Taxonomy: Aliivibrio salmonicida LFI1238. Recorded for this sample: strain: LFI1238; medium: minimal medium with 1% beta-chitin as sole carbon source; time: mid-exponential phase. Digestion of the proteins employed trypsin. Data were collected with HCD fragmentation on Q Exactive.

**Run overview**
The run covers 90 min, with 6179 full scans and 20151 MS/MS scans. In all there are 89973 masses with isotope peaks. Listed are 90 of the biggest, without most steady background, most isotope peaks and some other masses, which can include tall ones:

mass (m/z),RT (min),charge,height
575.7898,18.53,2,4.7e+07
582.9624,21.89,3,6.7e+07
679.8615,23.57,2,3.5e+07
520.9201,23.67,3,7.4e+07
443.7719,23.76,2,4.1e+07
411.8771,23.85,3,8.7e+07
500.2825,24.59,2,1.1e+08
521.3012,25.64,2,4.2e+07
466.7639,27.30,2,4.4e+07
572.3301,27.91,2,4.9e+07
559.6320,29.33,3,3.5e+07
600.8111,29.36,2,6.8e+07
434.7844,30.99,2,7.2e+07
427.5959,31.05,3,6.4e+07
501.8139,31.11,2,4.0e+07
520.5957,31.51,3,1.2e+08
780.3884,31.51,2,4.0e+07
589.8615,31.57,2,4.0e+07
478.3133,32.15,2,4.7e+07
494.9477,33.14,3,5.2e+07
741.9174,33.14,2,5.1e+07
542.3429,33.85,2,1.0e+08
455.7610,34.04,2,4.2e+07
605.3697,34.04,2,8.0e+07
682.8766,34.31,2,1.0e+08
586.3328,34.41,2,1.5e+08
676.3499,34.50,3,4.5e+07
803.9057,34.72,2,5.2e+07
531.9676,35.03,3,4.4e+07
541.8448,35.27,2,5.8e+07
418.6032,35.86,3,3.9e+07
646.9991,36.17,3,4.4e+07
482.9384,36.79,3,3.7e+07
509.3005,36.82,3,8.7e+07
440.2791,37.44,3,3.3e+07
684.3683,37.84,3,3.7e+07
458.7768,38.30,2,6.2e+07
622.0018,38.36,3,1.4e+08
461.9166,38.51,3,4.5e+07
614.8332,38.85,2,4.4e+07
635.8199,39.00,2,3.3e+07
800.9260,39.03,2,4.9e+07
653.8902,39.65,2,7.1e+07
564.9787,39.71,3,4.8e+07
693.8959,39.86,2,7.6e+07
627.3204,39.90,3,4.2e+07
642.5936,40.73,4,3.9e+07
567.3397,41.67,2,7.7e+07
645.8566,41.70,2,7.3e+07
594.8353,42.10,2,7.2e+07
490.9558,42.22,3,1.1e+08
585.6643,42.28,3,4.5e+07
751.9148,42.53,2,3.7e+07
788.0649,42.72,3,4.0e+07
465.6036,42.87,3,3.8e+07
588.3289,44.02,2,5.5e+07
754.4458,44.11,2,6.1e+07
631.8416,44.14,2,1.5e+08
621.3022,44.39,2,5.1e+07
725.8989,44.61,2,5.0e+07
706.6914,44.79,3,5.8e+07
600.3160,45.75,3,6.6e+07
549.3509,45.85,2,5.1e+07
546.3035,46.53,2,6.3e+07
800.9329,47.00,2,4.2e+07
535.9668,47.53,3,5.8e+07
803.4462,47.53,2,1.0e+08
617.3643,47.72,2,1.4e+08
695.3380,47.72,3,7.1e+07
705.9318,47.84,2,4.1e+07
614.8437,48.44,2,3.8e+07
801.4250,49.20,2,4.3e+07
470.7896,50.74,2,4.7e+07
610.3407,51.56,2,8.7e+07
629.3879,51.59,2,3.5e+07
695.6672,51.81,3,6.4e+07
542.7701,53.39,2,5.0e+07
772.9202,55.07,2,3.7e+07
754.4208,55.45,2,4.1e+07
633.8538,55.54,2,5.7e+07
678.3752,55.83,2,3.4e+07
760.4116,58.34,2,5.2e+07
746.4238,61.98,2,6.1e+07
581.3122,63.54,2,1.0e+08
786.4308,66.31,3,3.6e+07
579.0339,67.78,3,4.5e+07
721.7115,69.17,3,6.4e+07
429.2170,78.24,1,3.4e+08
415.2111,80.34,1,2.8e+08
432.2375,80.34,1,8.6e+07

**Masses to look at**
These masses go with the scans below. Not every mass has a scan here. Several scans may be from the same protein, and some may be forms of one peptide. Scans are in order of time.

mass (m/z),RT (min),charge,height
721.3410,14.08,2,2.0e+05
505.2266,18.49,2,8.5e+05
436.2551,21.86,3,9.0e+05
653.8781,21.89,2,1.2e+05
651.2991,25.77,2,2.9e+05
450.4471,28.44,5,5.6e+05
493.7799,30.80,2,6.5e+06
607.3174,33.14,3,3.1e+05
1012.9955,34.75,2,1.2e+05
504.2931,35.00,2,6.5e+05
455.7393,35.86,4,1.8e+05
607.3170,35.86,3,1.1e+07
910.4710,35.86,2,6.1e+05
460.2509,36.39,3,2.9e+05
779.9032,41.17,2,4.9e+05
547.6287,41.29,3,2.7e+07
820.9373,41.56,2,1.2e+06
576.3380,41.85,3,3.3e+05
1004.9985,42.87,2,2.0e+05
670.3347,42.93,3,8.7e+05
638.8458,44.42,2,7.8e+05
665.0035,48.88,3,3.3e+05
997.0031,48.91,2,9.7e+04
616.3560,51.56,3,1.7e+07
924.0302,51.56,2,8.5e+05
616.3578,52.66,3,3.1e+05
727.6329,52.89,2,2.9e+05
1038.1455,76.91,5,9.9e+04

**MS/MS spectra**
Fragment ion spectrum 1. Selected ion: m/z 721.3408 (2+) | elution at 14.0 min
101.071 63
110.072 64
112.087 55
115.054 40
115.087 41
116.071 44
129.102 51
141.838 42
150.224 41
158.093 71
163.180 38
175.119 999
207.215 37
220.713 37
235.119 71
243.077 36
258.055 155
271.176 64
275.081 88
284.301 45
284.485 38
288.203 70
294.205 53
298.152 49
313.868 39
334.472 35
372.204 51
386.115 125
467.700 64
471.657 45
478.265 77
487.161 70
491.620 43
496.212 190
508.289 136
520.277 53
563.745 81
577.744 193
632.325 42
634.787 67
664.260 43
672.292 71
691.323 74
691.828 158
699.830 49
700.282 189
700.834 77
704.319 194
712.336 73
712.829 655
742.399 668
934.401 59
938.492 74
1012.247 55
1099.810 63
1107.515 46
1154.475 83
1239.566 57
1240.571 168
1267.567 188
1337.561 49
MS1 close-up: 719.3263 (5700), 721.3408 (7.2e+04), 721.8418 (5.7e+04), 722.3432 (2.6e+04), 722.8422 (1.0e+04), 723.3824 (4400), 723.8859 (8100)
Proposed sequence: not identified

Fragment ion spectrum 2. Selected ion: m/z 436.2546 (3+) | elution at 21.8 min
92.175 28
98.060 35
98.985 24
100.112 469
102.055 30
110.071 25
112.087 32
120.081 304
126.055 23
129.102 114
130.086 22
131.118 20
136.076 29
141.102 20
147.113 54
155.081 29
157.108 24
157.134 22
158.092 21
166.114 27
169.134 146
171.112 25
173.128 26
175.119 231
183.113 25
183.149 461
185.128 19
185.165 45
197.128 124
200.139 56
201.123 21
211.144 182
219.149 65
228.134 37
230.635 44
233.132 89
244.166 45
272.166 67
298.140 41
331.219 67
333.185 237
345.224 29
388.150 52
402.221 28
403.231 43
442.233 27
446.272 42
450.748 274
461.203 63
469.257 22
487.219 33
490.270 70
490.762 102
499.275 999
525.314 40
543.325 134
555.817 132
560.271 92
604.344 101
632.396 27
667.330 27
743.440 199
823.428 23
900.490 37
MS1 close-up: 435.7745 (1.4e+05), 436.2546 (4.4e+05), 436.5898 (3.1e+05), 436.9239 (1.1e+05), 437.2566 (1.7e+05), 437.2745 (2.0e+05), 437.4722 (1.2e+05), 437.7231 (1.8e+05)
Proposed sequence: VPLPPLTEERR - 99%
Fragment matches: 499.275 -> y8++, 183.149 -> internal-PL-CO, 450.748 -> y7++, 333.185 -> y8+++, 175.119 -> y1+, 211.144 -> internal-PL, 169.134 -> a2+, 555.817 -> y9++, 197.128 -> b2+, 490.762 -> y8-NH3++, 604.344 -> y10++, 490.270 -> y8-H2O++, 331.219 -> y2+, 230.635 -> y3++, 403.231 -> y10+++, 900.490 -> y7+, 112.087 -> immonium R-NH3, 102.055 -> immonium E, 402.221 -> y6++, 166.114 -> y2++, 667.330 -> internal-PPLTEE, 442.233 -> y7-NH3++, 157.108 -> y1-H2O+, 158.092 -> y1-NH3+

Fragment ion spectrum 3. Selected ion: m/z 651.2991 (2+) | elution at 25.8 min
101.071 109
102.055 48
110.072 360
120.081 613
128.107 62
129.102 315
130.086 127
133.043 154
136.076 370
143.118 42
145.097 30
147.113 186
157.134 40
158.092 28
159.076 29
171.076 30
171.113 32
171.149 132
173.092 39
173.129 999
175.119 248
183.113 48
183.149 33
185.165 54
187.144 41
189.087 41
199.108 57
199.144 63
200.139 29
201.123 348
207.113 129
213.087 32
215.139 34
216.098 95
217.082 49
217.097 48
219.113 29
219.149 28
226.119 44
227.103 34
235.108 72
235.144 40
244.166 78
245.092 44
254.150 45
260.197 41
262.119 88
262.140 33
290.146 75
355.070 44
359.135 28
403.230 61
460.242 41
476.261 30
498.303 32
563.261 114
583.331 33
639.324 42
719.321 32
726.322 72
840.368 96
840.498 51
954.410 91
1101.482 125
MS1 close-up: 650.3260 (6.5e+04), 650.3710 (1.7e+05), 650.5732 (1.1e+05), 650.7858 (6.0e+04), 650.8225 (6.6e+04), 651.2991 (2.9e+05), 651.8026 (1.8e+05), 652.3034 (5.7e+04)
Proposed sequence: TVFNNYC(cam)IDR - 99%
Fragment matches: 173.129 -> a2+, 120.081 -> immonium F, 136.076 -> immonium Y, 201.123 -> b2+, 175.119 -> y1+, 133.043 -> immonium C(cam), 1101.482 -> y8+, 563.261 -> y4+, 840.368 -> y6+, 954.410 -> y7+, 262.119 -> internal-FN, 290.146 -> y2+, 726.322 -> y5+, 403.230 -> y3+, 183.113 -> b2-H2O+, 158.092 -> y1-NH3+

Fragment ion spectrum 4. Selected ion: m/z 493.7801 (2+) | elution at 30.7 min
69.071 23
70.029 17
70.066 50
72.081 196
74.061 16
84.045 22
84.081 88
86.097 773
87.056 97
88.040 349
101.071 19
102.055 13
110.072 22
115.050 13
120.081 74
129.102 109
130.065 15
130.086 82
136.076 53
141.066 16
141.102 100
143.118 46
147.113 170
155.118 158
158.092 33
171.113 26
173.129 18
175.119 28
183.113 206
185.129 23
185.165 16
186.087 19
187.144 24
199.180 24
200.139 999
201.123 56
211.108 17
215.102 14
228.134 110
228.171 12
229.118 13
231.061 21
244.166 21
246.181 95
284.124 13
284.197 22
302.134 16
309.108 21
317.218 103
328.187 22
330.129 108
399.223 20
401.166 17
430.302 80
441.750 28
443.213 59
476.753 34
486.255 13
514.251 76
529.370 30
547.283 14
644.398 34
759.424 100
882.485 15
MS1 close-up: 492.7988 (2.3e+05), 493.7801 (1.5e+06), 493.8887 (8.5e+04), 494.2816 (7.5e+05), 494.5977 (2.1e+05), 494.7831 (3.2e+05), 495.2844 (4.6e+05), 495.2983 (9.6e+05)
Proposed sequence: NIDDVLAVK - 99%
Fragment matches: 200.139 -> a2+, 86.097 -> immonium L/I, 88.040 -> immonium D, 72.081 -> immonium V, 147.113 -> y1+, 228.134 -> b2+, 129.102 -> y1-H2O+, 330.129 -> internal-DDV, 317.218 -> y3+, 759.424 -> y7+, 87.056 -> a1+, 246.181 -> y2+, 84.081 -> immonium K-NH3, 130.086 -> y1-NH3+, 430.302 -> y4+, 443.213 -> internal-IDDV, 201.123 -> internal-ID-CO, 143.118 -> internal-AV-CO, 644.398 -> y6+, 529.370 -> y5+, 171.113 -> internal-AV, 185.129 -> internal-LA, 284.197 -> internal-VLA, 328.187 -> internal-DVL, 231.061 -> internal-DD, 399.223 -> internal-DVLA, 211.108 -> b2-NH3+, 215.102 -> internal-DV, 229.118 -> internal-ID, 228.171 -> y2-H2O+

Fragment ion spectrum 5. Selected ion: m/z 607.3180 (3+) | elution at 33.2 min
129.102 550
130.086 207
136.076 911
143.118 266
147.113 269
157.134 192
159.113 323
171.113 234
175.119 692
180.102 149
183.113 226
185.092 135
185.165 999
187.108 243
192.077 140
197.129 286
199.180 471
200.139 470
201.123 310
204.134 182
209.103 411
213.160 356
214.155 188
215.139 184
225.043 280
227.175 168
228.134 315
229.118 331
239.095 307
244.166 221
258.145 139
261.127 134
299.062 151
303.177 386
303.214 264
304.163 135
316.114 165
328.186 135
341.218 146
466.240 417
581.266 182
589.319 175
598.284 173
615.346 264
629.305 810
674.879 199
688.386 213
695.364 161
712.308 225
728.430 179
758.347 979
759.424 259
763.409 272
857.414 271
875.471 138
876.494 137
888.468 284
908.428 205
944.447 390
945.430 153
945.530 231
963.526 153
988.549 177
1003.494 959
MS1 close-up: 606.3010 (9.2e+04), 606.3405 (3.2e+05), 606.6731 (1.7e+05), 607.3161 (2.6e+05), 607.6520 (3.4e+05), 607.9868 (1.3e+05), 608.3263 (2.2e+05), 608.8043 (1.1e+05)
Proposed sequence: AHPSLLSGLSVEYYGAR - 99%
Fragment matches: 758.347 -> y6+, 136.076 -> immonium Y, 629.305 -> y5+, 175.119 -> y1+, 466.240 -> y4+, 209.103 -> b2+, 944.447 -> y8+, 303.177 -> y3+, 763.409 -> b8+, 857.414 -> y7+, 963.526 -> b10+, 258.145 -> internal-LSG, 876.494 -> b9+

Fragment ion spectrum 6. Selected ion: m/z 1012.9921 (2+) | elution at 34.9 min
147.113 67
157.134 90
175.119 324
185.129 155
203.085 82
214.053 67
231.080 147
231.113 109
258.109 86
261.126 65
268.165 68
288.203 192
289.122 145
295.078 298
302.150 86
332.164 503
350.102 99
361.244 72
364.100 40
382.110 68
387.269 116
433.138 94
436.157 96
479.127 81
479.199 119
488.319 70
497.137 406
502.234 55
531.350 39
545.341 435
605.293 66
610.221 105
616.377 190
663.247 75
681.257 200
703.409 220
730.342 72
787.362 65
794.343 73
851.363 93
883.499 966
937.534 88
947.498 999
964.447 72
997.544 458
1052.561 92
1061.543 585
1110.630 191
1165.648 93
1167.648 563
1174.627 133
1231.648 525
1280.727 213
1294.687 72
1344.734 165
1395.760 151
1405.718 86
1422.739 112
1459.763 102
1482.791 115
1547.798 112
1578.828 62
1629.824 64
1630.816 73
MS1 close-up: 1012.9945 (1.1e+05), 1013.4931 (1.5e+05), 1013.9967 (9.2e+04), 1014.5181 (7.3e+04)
Proposed sequence: AIMM(diox)SDLGLNPM(ox)SAGTVIR - 70%; else AIM(diox)MSDLGLNPM(ox)SAGTVIR - 20%
Fragment matches (top candidate): 947.498 -> y9+, 883.499 -> y9-CH4SO+, 1061.543 -> y10+, 1167.648 -> y12-CH4SO+, 1231.648 -> y12+, 997.544 -> y10-CH4SO+, 545.341 -> y5+, 497.137 -> internal-MM(diox)SD, 175.119 -> y1+, 295.078 -> internal-MM(diox), 703.409 -> y7+, 1280.727 -> y13-CH4SO+, 681.257 -> b6+, 288.203 -> y2+, 1110.630 -> y11-CH4SO+, 616.377 -> y6+, 1344.734 -> y13+, 185.129 -> b2+, 1395.760 -> y14-CH4SO+, 1174.627 -> y11+, 479.199 -> b4+, 387.269 -> y3+, 1482.791 -> y15-CH4SO+, 1459.763 -> y14+, 851.363 -> b8+, 157.134 -> a2+, 663.247 -> b6-H2O+, 794.343 -> b7+, 964.447 -> b9+, 488.319 -> y4+, 382.110 -> internal-MM(diox)S, 364.100 -> internal-MM(diox)S-H2O

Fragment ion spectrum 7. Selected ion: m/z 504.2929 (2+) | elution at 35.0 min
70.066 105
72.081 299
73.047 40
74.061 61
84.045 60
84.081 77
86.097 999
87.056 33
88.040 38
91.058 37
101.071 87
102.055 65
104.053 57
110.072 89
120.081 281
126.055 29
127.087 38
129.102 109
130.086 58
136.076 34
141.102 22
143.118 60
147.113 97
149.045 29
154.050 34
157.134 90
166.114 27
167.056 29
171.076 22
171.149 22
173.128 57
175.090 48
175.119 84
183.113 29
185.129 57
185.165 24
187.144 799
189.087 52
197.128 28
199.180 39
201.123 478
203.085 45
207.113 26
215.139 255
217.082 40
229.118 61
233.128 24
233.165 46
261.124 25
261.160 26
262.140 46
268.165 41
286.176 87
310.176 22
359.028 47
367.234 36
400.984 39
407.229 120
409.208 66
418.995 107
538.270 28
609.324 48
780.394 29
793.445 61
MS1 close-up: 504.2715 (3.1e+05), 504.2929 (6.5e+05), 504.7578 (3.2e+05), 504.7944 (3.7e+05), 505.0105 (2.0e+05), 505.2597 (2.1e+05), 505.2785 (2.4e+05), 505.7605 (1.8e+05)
Proposed sequence: TLAITVFDK - 99%
Fragment matches: 86.097 -> immonium L/I, 187.144 -> a2+, 201.123 -> internal-TV, 72.081 -> immonium V, 120.081 -> immonium F, 215.139 -> b2+, 129.102 -> y1-H2O+, 147.113 -> y1+, 157.134 -> internal-LA-CO, 286.176 -> b3+, 84.081 -> immonium K-NH3, 409.208 -> y3+, 793.445 -> y7+, 74.061 -> a1+, 130.086 -> y1-NH3+, 173.128 -> internal-TV-CO, 185.129 -> internal-LA, 609.324 -> y5+, 262.140 -> y2+, 268.165 -> b3-H2O+, 88.040 -> immonium D, 183.113 -> internal-TV-H2O, 197.128 -> b2-H2O+

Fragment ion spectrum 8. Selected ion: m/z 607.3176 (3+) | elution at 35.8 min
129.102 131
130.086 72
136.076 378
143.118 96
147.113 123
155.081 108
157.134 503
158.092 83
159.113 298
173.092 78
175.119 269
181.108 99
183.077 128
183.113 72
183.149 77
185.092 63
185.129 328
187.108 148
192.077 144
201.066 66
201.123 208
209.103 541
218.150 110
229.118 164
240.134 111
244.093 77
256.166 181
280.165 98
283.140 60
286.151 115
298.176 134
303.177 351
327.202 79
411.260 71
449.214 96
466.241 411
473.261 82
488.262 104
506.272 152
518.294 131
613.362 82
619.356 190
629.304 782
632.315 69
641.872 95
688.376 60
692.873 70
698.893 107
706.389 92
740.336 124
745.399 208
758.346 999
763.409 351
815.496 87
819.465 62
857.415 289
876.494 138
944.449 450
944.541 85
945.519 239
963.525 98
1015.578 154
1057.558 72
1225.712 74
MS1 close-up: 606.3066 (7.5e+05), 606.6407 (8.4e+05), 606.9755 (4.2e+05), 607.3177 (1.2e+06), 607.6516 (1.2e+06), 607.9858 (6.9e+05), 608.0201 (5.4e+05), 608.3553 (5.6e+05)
The same precursor as scan 5, but 3 min later. The peaks in common include that scan's b10+, y1+, y3+, y4+, y5+, y6+, y7+ and y8+.
Proposed sequence: AHPSLLSGLSVEYYGAR - 99%
Fragment matches: 758.346 -> y6+, 629.304 -> y5+, 209.103 -> b2+, 944.449 -> y8+, 466.241 -> y4+, 136.076 -> immonium Y, 303.177 -> y3+, 763.409 -> b8+, 159.113 -> internal-SV-CO, 857.415 -> y7+, 175.119 -> y1+, 945.519 -> b10-H2O+, 201.123 -> internal-SL, 745.399 -> b8-H2O+, 619.356 -> b6+, 229.118 -> internal-VE, 506.272 -> b5+, 187.108 -> internal-SV, 876.494 -> b9+, 298.176 -> internal-PSL, 740.336 -> y6-H2O+, 286.151 -> y3-NH3+, 488.262 -> b5-H2O+, 181.108 -> a2+, 280.165 -> internal-PSL-H2O, 963.525 -> b10+, 449.214 -> y4-NH3+, 706.389 -> b7+, 158.092 -> y1-NH3+, 473.261 -> b10-H2O++, 183.113 -> internal-SL-H2O, 411.260 -> internal-PSLL, 185.092 -> internal-PS, 688.376 -> b7-H2O+
Probably co-isolated: AIAAVNGPIAEALIGKDAK/3 at m/z 608.02, with 147.113 -> y1+, 185.129 -> b2+, 218.150 -> y2+, 256.166 -> b3+, 327.202 -> b4+, 518.294 -> y5+, 815.496 -> y8+, 944.541 -> y9+, 1015.578 -> y10+, 1225.712 -> y12+

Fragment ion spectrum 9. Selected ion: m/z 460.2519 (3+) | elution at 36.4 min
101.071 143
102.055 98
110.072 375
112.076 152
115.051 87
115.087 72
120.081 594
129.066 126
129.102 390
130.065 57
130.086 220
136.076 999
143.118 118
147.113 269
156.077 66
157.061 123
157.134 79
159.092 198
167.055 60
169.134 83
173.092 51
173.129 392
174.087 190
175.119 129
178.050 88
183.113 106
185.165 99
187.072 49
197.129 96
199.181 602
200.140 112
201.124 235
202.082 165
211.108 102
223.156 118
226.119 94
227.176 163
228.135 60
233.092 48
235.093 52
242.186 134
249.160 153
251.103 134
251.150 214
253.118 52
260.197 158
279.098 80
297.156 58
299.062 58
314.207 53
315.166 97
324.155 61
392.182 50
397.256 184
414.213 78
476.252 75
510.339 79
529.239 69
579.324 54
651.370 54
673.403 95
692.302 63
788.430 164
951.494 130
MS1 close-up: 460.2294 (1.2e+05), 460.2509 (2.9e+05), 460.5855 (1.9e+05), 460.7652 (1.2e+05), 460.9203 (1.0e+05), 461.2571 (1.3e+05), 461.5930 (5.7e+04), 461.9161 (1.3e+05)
Proposed sequence: NSLIYDYIHIK - 99%
Fragment matches: 136.076 -> immonium Y, 129.102 -> y1-H2O+, 110.072 -> immonium H, 147.113 -> y1+, 130.086 -> y1-NH3+, 174.087 -> a2+, 397.256 -> y3+, 202.082 -> b2+, 788.430 -> y6+, 260.197 -> y2+, 242.186 -> y2-H2O+, 951.494 -> y7+, 315.166 -> b3+, 673.403 -> y5+, 510.339 -> y4+, 414.213 -> internal-YIH, 476.252 -> y7++, 529.239 -> internal-DYIH, 297.156 -> b3-H2O+, 314.207 -> internal-SLI, 392.182 -> internal-IYD

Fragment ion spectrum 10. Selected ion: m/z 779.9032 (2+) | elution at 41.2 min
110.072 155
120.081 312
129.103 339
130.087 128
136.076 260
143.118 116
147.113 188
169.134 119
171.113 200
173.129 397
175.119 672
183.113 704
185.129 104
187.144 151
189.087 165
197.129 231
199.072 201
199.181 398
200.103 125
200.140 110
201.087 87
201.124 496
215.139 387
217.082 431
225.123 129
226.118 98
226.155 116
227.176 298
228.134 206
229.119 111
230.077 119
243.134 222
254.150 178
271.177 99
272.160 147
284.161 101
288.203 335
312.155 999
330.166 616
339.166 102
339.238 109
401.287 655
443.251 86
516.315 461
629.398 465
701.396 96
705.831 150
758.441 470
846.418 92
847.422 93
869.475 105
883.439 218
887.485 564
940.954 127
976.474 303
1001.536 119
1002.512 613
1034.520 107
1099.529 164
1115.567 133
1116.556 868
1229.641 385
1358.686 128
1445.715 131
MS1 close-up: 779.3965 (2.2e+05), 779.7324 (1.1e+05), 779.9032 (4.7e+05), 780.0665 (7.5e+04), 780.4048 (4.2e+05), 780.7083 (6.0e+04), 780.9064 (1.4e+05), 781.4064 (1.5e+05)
Proposed sequence: none found

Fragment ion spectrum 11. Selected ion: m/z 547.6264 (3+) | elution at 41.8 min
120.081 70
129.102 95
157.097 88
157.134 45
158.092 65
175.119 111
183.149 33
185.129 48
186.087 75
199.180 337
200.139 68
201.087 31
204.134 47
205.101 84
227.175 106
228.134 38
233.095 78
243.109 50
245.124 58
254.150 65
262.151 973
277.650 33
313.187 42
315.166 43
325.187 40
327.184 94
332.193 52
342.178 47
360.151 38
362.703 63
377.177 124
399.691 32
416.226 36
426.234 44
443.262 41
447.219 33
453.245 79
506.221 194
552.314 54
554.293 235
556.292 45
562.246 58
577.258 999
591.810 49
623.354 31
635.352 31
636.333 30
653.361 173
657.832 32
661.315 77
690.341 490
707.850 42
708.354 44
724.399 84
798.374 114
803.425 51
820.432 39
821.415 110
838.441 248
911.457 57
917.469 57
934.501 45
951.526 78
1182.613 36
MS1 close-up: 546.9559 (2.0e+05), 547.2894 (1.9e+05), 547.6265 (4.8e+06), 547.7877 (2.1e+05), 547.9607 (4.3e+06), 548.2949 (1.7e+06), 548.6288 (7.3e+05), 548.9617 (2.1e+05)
Proposed sequence: TPINQVANIIAEDSR - 99%
Fragment matches: 577.258 -> y5+, 262.151 -> y2+, 690.341 -> y6+, 838.441 -> b8+, 554.293 -> b5+, 506.221 -> y4+, 653.361 -> b6+, 377.177 -> y3+, 175.119 -> y1+, 821.415 -> b8-NH3+, 724.399 -> b7+, 453.245 -> internal-PINQ, 951.526 -> b9+, 186.087 -> internal-AN, 200.139 -> internal-IN-CO, 158.092 -> y1-NH3+, 245.124 -> y2-NH3+, 917.469 -> y8+, 552.314 -> internal-PINQV, 803.425 -> y7+, 243.109 -> internal-NQ, 185.129 -> internal-IA, 342.178 -> internal-NQV, 157.134 -> internal-IA-CO, 934.501 -> b9-NH3+, 426.234 -> b4+, 325.187 -> internal-PIN, 820.432 -> b8-H2O+, 360.151 -> y3-NH3+, 228.134 -> internal-IN, 623.354 -> internal-PINQVA, 635.352 -> b6-H2O+, 201.087 -> internal-AE, 636.333 -> b6-NH3+
Probably co-isolated: LLTMASLLHVDDQGK/3 at m/z 547.63, with 204.134 -> y2+, 227.175 -> b2+, 332.193 -> y3+, 447.219 -> y4+, 562.246 -> y5+, 661.315 -> y6+, 798.374 -> y7+, 911.457 -> y8+, 1182.613 -> y11+

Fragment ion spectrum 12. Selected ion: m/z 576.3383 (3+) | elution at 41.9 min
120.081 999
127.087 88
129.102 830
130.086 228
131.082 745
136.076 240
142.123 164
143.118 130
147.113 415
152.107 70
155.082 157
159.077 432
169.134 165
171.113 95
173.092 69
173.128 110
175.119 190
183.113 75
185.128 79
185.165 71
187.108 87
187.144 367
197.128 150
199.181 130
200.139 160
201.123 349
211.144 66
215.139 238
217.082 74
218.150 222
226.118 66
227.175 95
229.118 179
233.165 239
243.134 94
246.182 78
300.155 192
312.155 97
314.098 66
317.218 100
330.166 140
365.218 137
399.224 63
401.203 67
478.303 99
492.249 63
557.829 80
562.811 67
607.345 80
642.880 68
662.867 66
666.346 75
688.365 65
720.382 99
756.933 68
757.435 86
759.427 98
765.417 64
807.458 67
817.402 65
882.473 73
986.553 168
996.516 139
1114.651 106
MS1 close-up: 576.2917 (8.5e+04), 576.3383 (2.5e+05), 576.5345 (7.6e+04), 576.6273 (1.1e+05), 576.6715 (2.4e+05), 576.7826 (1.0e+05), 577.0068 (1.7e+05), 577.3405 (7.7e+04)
Against scan 4, the neutral mass is about 740.45 Da heavier. Shared peaks include scan 4's y1+, y2+, y3+ and y7+.
Proposed sequence: LTDIAVKNIDDVLAVK - 99%
Fragment matches: 129.102 -> y1-H2O+, 147.113 -> y1+, 187.144 -> a2+, 215.139 -> b2+, 130.086 -> y1-NH3+, 300.155 -> internal-DIA, 986.553 -> y9+, 197.128 -> b2-H2O+, 330.166 -> b3+, 1114.651 -> y10+, 317.218 -> y3+, 759.427 -> y7+, 312.155 -> b3-H2O+, 757.435 -> y14++ 13C, 557.829 -> y10++, 246.182 -> y2+, 642.880 -> y12++, 756.933 -> y14++, 401.203 -> internal-TDIA, 807.458 -> y15++, 399.224 -> internal-DIAV

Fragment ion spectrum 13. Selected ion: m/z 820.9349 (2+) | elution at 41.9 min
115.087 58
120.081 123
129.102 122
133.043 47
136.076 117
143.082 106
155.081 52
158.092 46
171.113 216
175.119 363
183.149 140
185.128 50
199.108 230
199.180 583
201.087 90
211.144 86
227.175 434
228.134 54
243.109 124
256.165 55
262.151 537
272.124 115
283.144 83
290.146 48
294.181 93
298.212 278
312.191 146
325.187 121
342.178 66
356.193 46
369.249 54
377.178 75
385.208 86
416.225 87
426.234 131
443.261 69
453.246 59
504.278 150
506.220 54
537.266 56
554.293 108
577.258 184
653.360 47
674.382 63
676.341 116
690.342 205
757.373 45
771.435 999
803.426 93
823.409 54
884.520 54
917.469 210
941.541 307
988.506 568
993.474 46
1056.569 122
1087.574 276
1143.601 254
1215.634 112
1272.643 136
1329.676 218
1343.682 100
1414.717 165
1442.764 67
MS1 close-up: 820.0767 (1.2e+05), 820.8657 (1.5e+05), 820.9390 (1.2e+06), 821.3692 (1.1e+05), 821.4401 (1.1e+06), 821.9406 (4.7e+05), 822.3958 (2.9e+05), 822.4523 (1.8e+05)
Same neutral mass as scan 11, at another charge and at about the same time. Shared peaks include scan 11's y1+, y2+, y3+, y4+, y5+, y6+, y7+ and y8+.
Proposed sequence: TPINQVANIIAEDSR - 99%
Fragment matches: 199.180 -> internal-II-CO, 988.506 -> y9+, 262.151 -> y2+, 227.175 -> internal-II, 175.119 -> y1+, 298.212 -> internal-IIA, 1087.574 -> y10+, 199.108 -> b2+, 1329.676 -> y12+, 171.113 -> a2+, 917.469 -> y8+, 690.342 -> y6+, 577.258 -> y5+, 312.191 -> b3+, 183.149 -> internal-PI-CO, 426.234 -> b4+, 243.109 -> internal-NQ, 325.187 -> internal-PIN, 1215.634 -> y11+, 554.293 -> b5+, 803.426 -> y7+, 294.181 -> b3-H2O+, 201.087 -> internal-AE, 211.144 -> internal-PI, 377.178 -> y3+, 1442.764 -> y13+, 342.178 -> internal-NQV, 453.246 -> internal-PINQ, 537.266 -> b5-NH3+, 228.134 -> internal-IN, 506.220 -> y4+, 185.128 -> internal-IA, 653.360 -> b6+, 356.193 -> internal-INQ, 158.092 -> y1-NH3+

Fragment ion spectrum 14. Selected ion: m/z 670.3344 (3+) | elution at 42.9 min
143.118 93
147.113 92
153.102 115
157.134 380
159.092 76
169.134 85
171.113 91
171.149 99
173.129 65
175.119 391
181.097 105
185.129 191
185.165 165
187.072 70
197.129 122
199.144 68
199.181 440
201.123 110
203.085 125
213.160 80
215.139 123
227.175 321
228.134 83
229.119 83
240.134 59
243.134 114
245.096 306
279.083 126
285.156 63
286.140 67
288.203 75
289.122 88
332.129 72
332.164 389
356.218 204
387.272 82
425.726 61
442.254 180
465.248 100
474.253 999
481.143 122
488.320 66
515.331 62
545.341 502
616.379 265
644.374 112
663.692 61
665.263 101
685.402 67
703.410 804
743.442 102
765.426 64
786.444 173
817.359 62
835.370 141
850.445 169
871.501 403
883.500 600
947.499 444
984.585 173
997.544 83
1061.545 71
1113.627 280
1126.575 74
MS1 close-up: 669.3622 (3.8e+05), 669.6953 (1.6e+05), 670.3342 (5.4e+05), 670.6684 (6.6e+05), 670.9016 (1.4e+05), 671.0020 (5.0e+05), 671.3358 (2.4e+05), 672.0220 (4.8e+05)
Proposed sequence: AIM(ox)MSDLGLNPM(ox)SAGTVIR - 95%
Fragment matches: 474.253 -> y9++, 703.410 -> y7+, 883.500 -> y9-CH4SO+, 545.341 -> y5+, 947.499 -> y9+, 175.119 -> y1+, 332.164 -> b3+, 157.134 -> a2+, 245.096 -> internal-PM(ox), 616.379 -> y6+, 185.129 -> b2+, 442.254 -> y9-CH4SO++, 786.444 -> y8-CH4SO+, 850.445 -> y8+, 185.165 -> internal-VI-CO, 835.370 -> b8+, 279.083 -> internal-M(ox)M, 481.143 -> internal-M(ox)MSD, 201.123 -> internal-TV, 665.263 -> b6+, 465.248 -> y9-H2O++, 143.118 -> internal-LG-CO, 171.113 -> internal-LG, 229.119 -> internal-DL, 997.544 -> y10-CH4SO+, 228.134 -> internal-LN, 387.272 -> y3+, 213.160 -> internal-VI, 288.203 -> y2+, 332.129 -> internal-PM(ox)S, 1061.545 -> y10+, 286.140 -> internal-DLG, 685.402 -> y7-H2O+, 488.320 -> y4+, 173.129 -> internal-TV-CO, 285.156 -> internal-GLN, 817.359 -> b8-H2O+, 425.726 -> y8++

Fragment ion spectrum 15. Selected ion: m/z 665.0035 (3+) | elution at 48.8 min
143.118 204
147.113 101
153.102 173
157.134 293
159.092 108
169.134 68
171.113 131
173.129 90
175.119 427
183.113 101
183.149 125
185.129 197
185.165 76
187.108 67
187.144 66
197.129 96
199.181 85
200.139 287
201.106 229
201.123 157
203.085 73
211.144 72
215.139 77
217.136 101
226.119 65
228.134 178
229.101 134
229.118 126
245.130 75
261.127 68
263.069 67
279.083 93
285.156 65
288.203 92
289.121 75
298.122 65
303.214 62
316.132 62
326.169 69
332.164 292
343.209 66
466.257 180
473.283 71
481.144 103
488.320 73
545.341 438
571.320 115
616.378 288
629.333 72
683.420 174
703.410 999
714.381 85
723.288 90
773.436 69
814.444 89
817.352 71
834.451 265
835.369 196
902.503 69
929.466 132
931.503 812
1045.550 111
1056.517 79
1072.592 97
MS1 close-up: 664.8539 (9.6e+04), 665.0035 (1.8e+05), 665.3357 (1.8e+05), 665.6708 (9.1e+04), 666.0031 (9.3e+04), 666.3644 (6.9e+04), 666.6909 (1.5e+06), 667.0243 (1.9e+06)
Relative to scan 14, this peptide measures about 15.99 Da lighter. Recurring here: scan 14's b3+, b8+, y1+, y2+, y4+, y5+, y6+ and y7+. Shifted by that mass, divided by the ion's charge: that scan's y8+ to 834.451, y9+ to 931.503, y9++ to 466.257, y10+ to 1045.550.
Proposed sequence: AIM(ox)MSDLGLNPMSAGTVIR - 95%; else AIMM(ox)SDLGLNPMSAGTVIR - 5%
Fragment matches (top candidate): 703.410 -> y7+, 931.503 -> y9+, 545.341 -> y5+, 175.119 -> y1+, 157.134 -> a2+, 332.164 -> b3+, 616.378 -> y6+, 200.139 -> internal-LN-CO, 834.451 -> y8+, 201.106 -> internal-PM-CO, 143.118 -> internal-LG-CO, 185.129 -> b2+, 835.369 -> b8+, 466.257 -> y9++, 228.134 -> internal-LN, 201.123 -> internal-TV, 229.101 -> internal-PM, 171.113 -> internal-LG, 229.118 -> internal-DL, 1045.550 -> y10+, 481.144 -> internal-M(ox)MSD, 183.113 -> internal-TV-H2O, 279.083 -> internal-M(ox)M, 288.203 -> y2+, 173.129 -> internal-TV-CO, 488.320 -> y4+, 817.352 -> b8-H2O+, 261.127 -> internal-IM(ox), 298.122 -> internal-PMS-H2O, 285.156 -> internal-GLN, 316.132 -> internal-PMS

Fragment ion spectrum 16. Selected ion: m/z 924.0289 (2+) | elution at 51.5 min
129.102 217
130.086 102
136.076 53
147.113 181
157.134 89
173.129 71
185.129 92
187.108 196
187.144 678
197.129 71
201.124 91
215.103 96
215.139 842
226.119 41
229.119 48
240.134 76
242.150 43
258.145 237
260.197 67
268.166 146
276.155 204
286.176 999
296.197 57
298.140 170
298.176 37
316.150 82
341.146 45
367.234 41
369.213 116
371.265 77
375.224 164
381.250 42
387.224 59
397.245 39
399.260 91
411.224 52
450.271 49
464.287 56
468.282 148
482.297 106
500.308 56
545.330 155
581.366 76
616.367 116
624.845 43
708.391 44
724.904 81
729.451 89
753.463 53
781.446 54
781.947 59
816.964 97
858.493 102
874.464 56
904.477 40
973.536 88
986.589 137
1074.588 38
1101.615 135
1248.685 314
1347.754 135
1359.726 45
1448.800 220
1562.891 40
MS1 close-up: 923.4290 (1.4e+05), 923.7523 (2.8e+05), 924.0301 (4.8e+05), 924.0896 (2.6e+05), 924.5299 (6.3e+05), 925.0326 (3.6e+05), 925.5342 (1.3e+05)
Against scan 7, the neutral mass is about 839.47 Da heavier. The peaks in common include that scan's b2+, b3+ and y1+. Shifted by that mass: that scan's y2+ to 1101.615 (y10+ here), y3+ to 1248.685 (y11+ here), y5+ to 1448.800 (y13+ here).
Proposed sequence: TLAITVFDKELAGLVEK - 99%
Fragment matches: 286.176 -> b3+, 215.139 -> b2+, 187.144 -> a2+, 1248.685 -> y11+, 258.145 -> y2-H2O+, 1448.800 -> y13+, 129.102 -> y1-H2O+, 276.155 -> y2+, 147.113 -> y1+, 375.224 -> y3+, 545.330 -> y5+, 268.166 -> b3-H2O+, 986.589 -> y9+, 1347.754 -> y12+, 1101.615 -> y10+, 616.367 -> y6+, 482.297 -> b5-H2O+, 130.086 -> y1-NH3+, 858.493 -> y8+, 816.964 -> y15++, 185.129 -> internal-LA, 201.124 -> internal-TV, 399.260 -> b4+, 157.134 -> internal-LA-CO, 729.451 -> y7+, 724.904 -> y13++, 371.265 -> a4+, 581.366 -> b6-H2O+, 197.129 -> b2-H2O+, 173.129 -> internal-TV-CO, 781.947 -> y14++ 13C, 500.308 -> b5+, 781.446 -> y14++, 229.119 -> internal-VE, 242.150 -> internal-LAG, 624.845 -> y11++, 381.250 -> b4-H2O+

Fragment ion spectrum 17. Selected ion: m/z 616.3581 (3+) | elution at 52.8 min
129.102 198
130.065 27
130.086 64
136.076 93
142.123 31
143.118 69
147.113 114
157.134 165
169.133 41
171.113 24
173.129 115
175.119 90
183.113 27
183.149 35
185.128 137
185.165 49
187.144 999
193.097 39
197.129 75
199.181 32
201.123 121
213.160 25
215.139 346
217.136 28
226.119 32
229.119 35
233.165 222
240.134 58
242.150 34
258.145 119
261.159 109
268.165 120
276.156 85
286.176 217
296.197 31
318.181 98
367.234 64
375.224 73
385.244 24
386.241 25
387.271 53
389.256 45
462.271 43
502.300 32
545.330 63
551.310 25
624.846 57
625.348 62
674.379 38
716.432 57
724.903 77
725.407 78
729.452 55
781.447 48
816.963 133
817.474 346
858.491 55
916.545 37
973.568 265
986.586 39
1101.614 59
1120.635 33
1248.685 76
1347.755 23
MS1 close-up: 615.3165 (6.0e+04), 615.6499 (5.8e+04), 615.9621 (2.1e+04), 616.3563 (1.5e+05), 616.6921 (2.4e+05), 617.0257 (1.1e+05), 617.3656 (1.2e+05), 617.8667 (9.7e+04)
Same neutral mass as scan 16, in a different charge state. Shared peaks include scan 16's y9+, y10+, y11+, y11++, y12+, y13++, y14++ and y15++.
Proposed sequence: TLAITVFDKELAGLVEK - 99%
Fragment matches: 187.144 -> a2+, 215.139 -> b2+, 286.176 -> b3+, 129.102 -> y1-H2O+, 157.134 -> internal-LA-CO, 185.128 -> internal-LA, 816.963 -> y15++, 201.123 -> internal-TV, 268.165 -> b3-H2O+, 258.145 -> y2-H2O+, 173.129 -> internal-TV-CO, 147.113 -> y1+, 276.156 -> y2+, 725.407 -> y13++ 13C, 724.903 -> y13++, 1248.685 -> y11+, 197.129 -> b2-H2O+, 375.224 -> y3+, 143.118 -> internal-GL-CO, 130.086 -> y1-NH3+, 545.330 -> y5+, 625.348 -> y11++ 13C, 1101.614 -> y10+, 624.846 -> y11++, 858.491 -> y8+, 729.452 -> y7+, 185.165 -> internal-LV-CO, 781.447 -> y14++, 986.586 -> y9+, 674.379 -> y12++, 229.119 -> internal-VE, 242.150 -> internal-LAG, 183.113 -> internal-TV-H2O, 551.310 -> y10++, 213.160 -> internal-LV, 171.113 -> internal-GL, 385.244 -> internal-AITV, 1347.755 -> y12+

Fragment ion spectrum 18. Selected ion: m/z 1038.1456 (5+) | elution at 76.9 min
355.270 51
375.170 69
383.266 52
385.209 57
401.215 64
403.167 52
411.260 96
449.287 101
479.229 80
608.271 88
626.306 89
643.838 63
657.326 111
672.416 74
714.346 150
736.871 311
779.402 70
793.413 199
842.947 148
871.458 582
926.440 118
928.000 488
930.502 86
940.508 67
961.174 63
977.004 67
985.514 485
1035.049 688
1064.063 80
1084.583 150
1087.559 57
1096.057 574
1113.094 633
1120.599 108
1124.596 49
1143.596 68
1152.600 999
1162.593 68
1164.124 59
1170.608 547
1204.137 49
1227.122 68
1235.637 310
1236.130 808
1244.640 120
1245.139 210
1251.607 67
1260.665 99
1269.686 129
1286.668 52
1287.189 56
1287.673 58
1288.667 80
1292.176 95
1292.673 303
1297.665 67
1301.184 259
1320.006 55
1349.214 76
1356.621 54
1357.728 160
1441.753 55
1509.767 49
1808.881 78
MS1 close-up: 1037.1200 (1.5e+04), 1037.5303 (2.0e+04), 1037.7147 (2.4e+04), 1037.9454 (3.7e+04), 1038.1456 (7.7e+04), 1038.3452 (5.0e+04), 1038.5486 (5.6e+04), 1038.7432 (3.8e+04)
Proposed sequence: no confident match

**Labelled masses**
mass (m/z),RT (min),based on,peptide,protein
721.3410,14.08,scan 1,unassigned,-
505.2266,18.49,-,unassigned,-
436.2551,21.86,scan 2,VPLPPLTEERR,frr
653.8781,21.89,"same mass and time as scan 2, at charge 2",VPLPPLTEERR,frr
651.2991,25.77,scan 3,TVFNNYC(cam)IDR,Nucleotidyl transferase (B6EQV3)
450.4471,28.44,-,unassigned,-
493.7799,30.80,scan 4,NIDDVLAVK,frr
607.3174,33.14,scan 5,AHPSLLSGLSVEYYGAR,frr
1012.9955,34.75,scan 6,AIMM(diox)SDLGLNPM(ox)SAGTVIR (site uncertain),frr
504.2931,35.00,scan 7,TLAITVFDK,frr
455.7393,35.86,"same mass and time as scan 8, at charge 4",AHPSLLSGLSVEYYGAR,frr
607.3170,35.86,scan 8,AHPSLLSGLSVEYYGAR,frr
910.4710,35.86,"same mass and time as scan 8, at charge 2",AHPSLLSGLSVEYYGAR,frr
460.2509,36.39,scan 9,NSLIYDYIHIK,Nucleotidyl transferase (B6EQV3)
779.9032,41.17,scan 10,unassigned,-
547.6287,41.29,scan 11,TPINQVANIIAEDSR,frr
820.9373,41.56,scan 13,TPINQVANIIAEDSR,frr
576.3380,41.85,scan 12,LTDIAVKNIDDVLAVK,frr
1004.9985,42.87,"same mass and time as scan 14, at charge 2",AIM(ox)MSDLGLNPM(ox)SAGTVIR,frr
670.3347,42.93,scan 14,AIM(ox)MSDLGLNPM(ox)SAGTVIR,frr
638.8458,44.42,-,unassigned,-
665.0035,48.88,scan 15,AIM(ox)MSDLGLNPMSAGTVIR (site uncertain),frr
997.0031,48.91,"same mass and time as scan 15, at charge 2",AIM(ox)MSDLGLNPMSAGTVIR (site uncertain),frr
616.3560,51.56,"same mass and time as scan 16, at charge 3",TLAITVFDKELAGLVEK,frr
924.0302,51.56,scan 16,TLAITVFDKELAGLVEK,frr
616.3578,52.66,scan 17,TLAITVFDKELAGLVEK,frr
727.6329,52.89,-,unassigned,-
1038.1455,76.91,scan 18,unassigned,-

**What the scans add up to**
- Scans 2, 4, 5, 6, 7, 8, 11, 12, 13, 14, 15, 16 and 17: 8 peptides of Ribosome-recycling factor (frr, B6EK54). These scans cover residues 32-110 and 163-178 of its 185 residues.
- Scans 3 and 9: 2 peptides of Nucleotidyl transferase (VSAL_II0327, B6EQV3). These scans cover residues 317-327 and 336-345 of its 381 residues.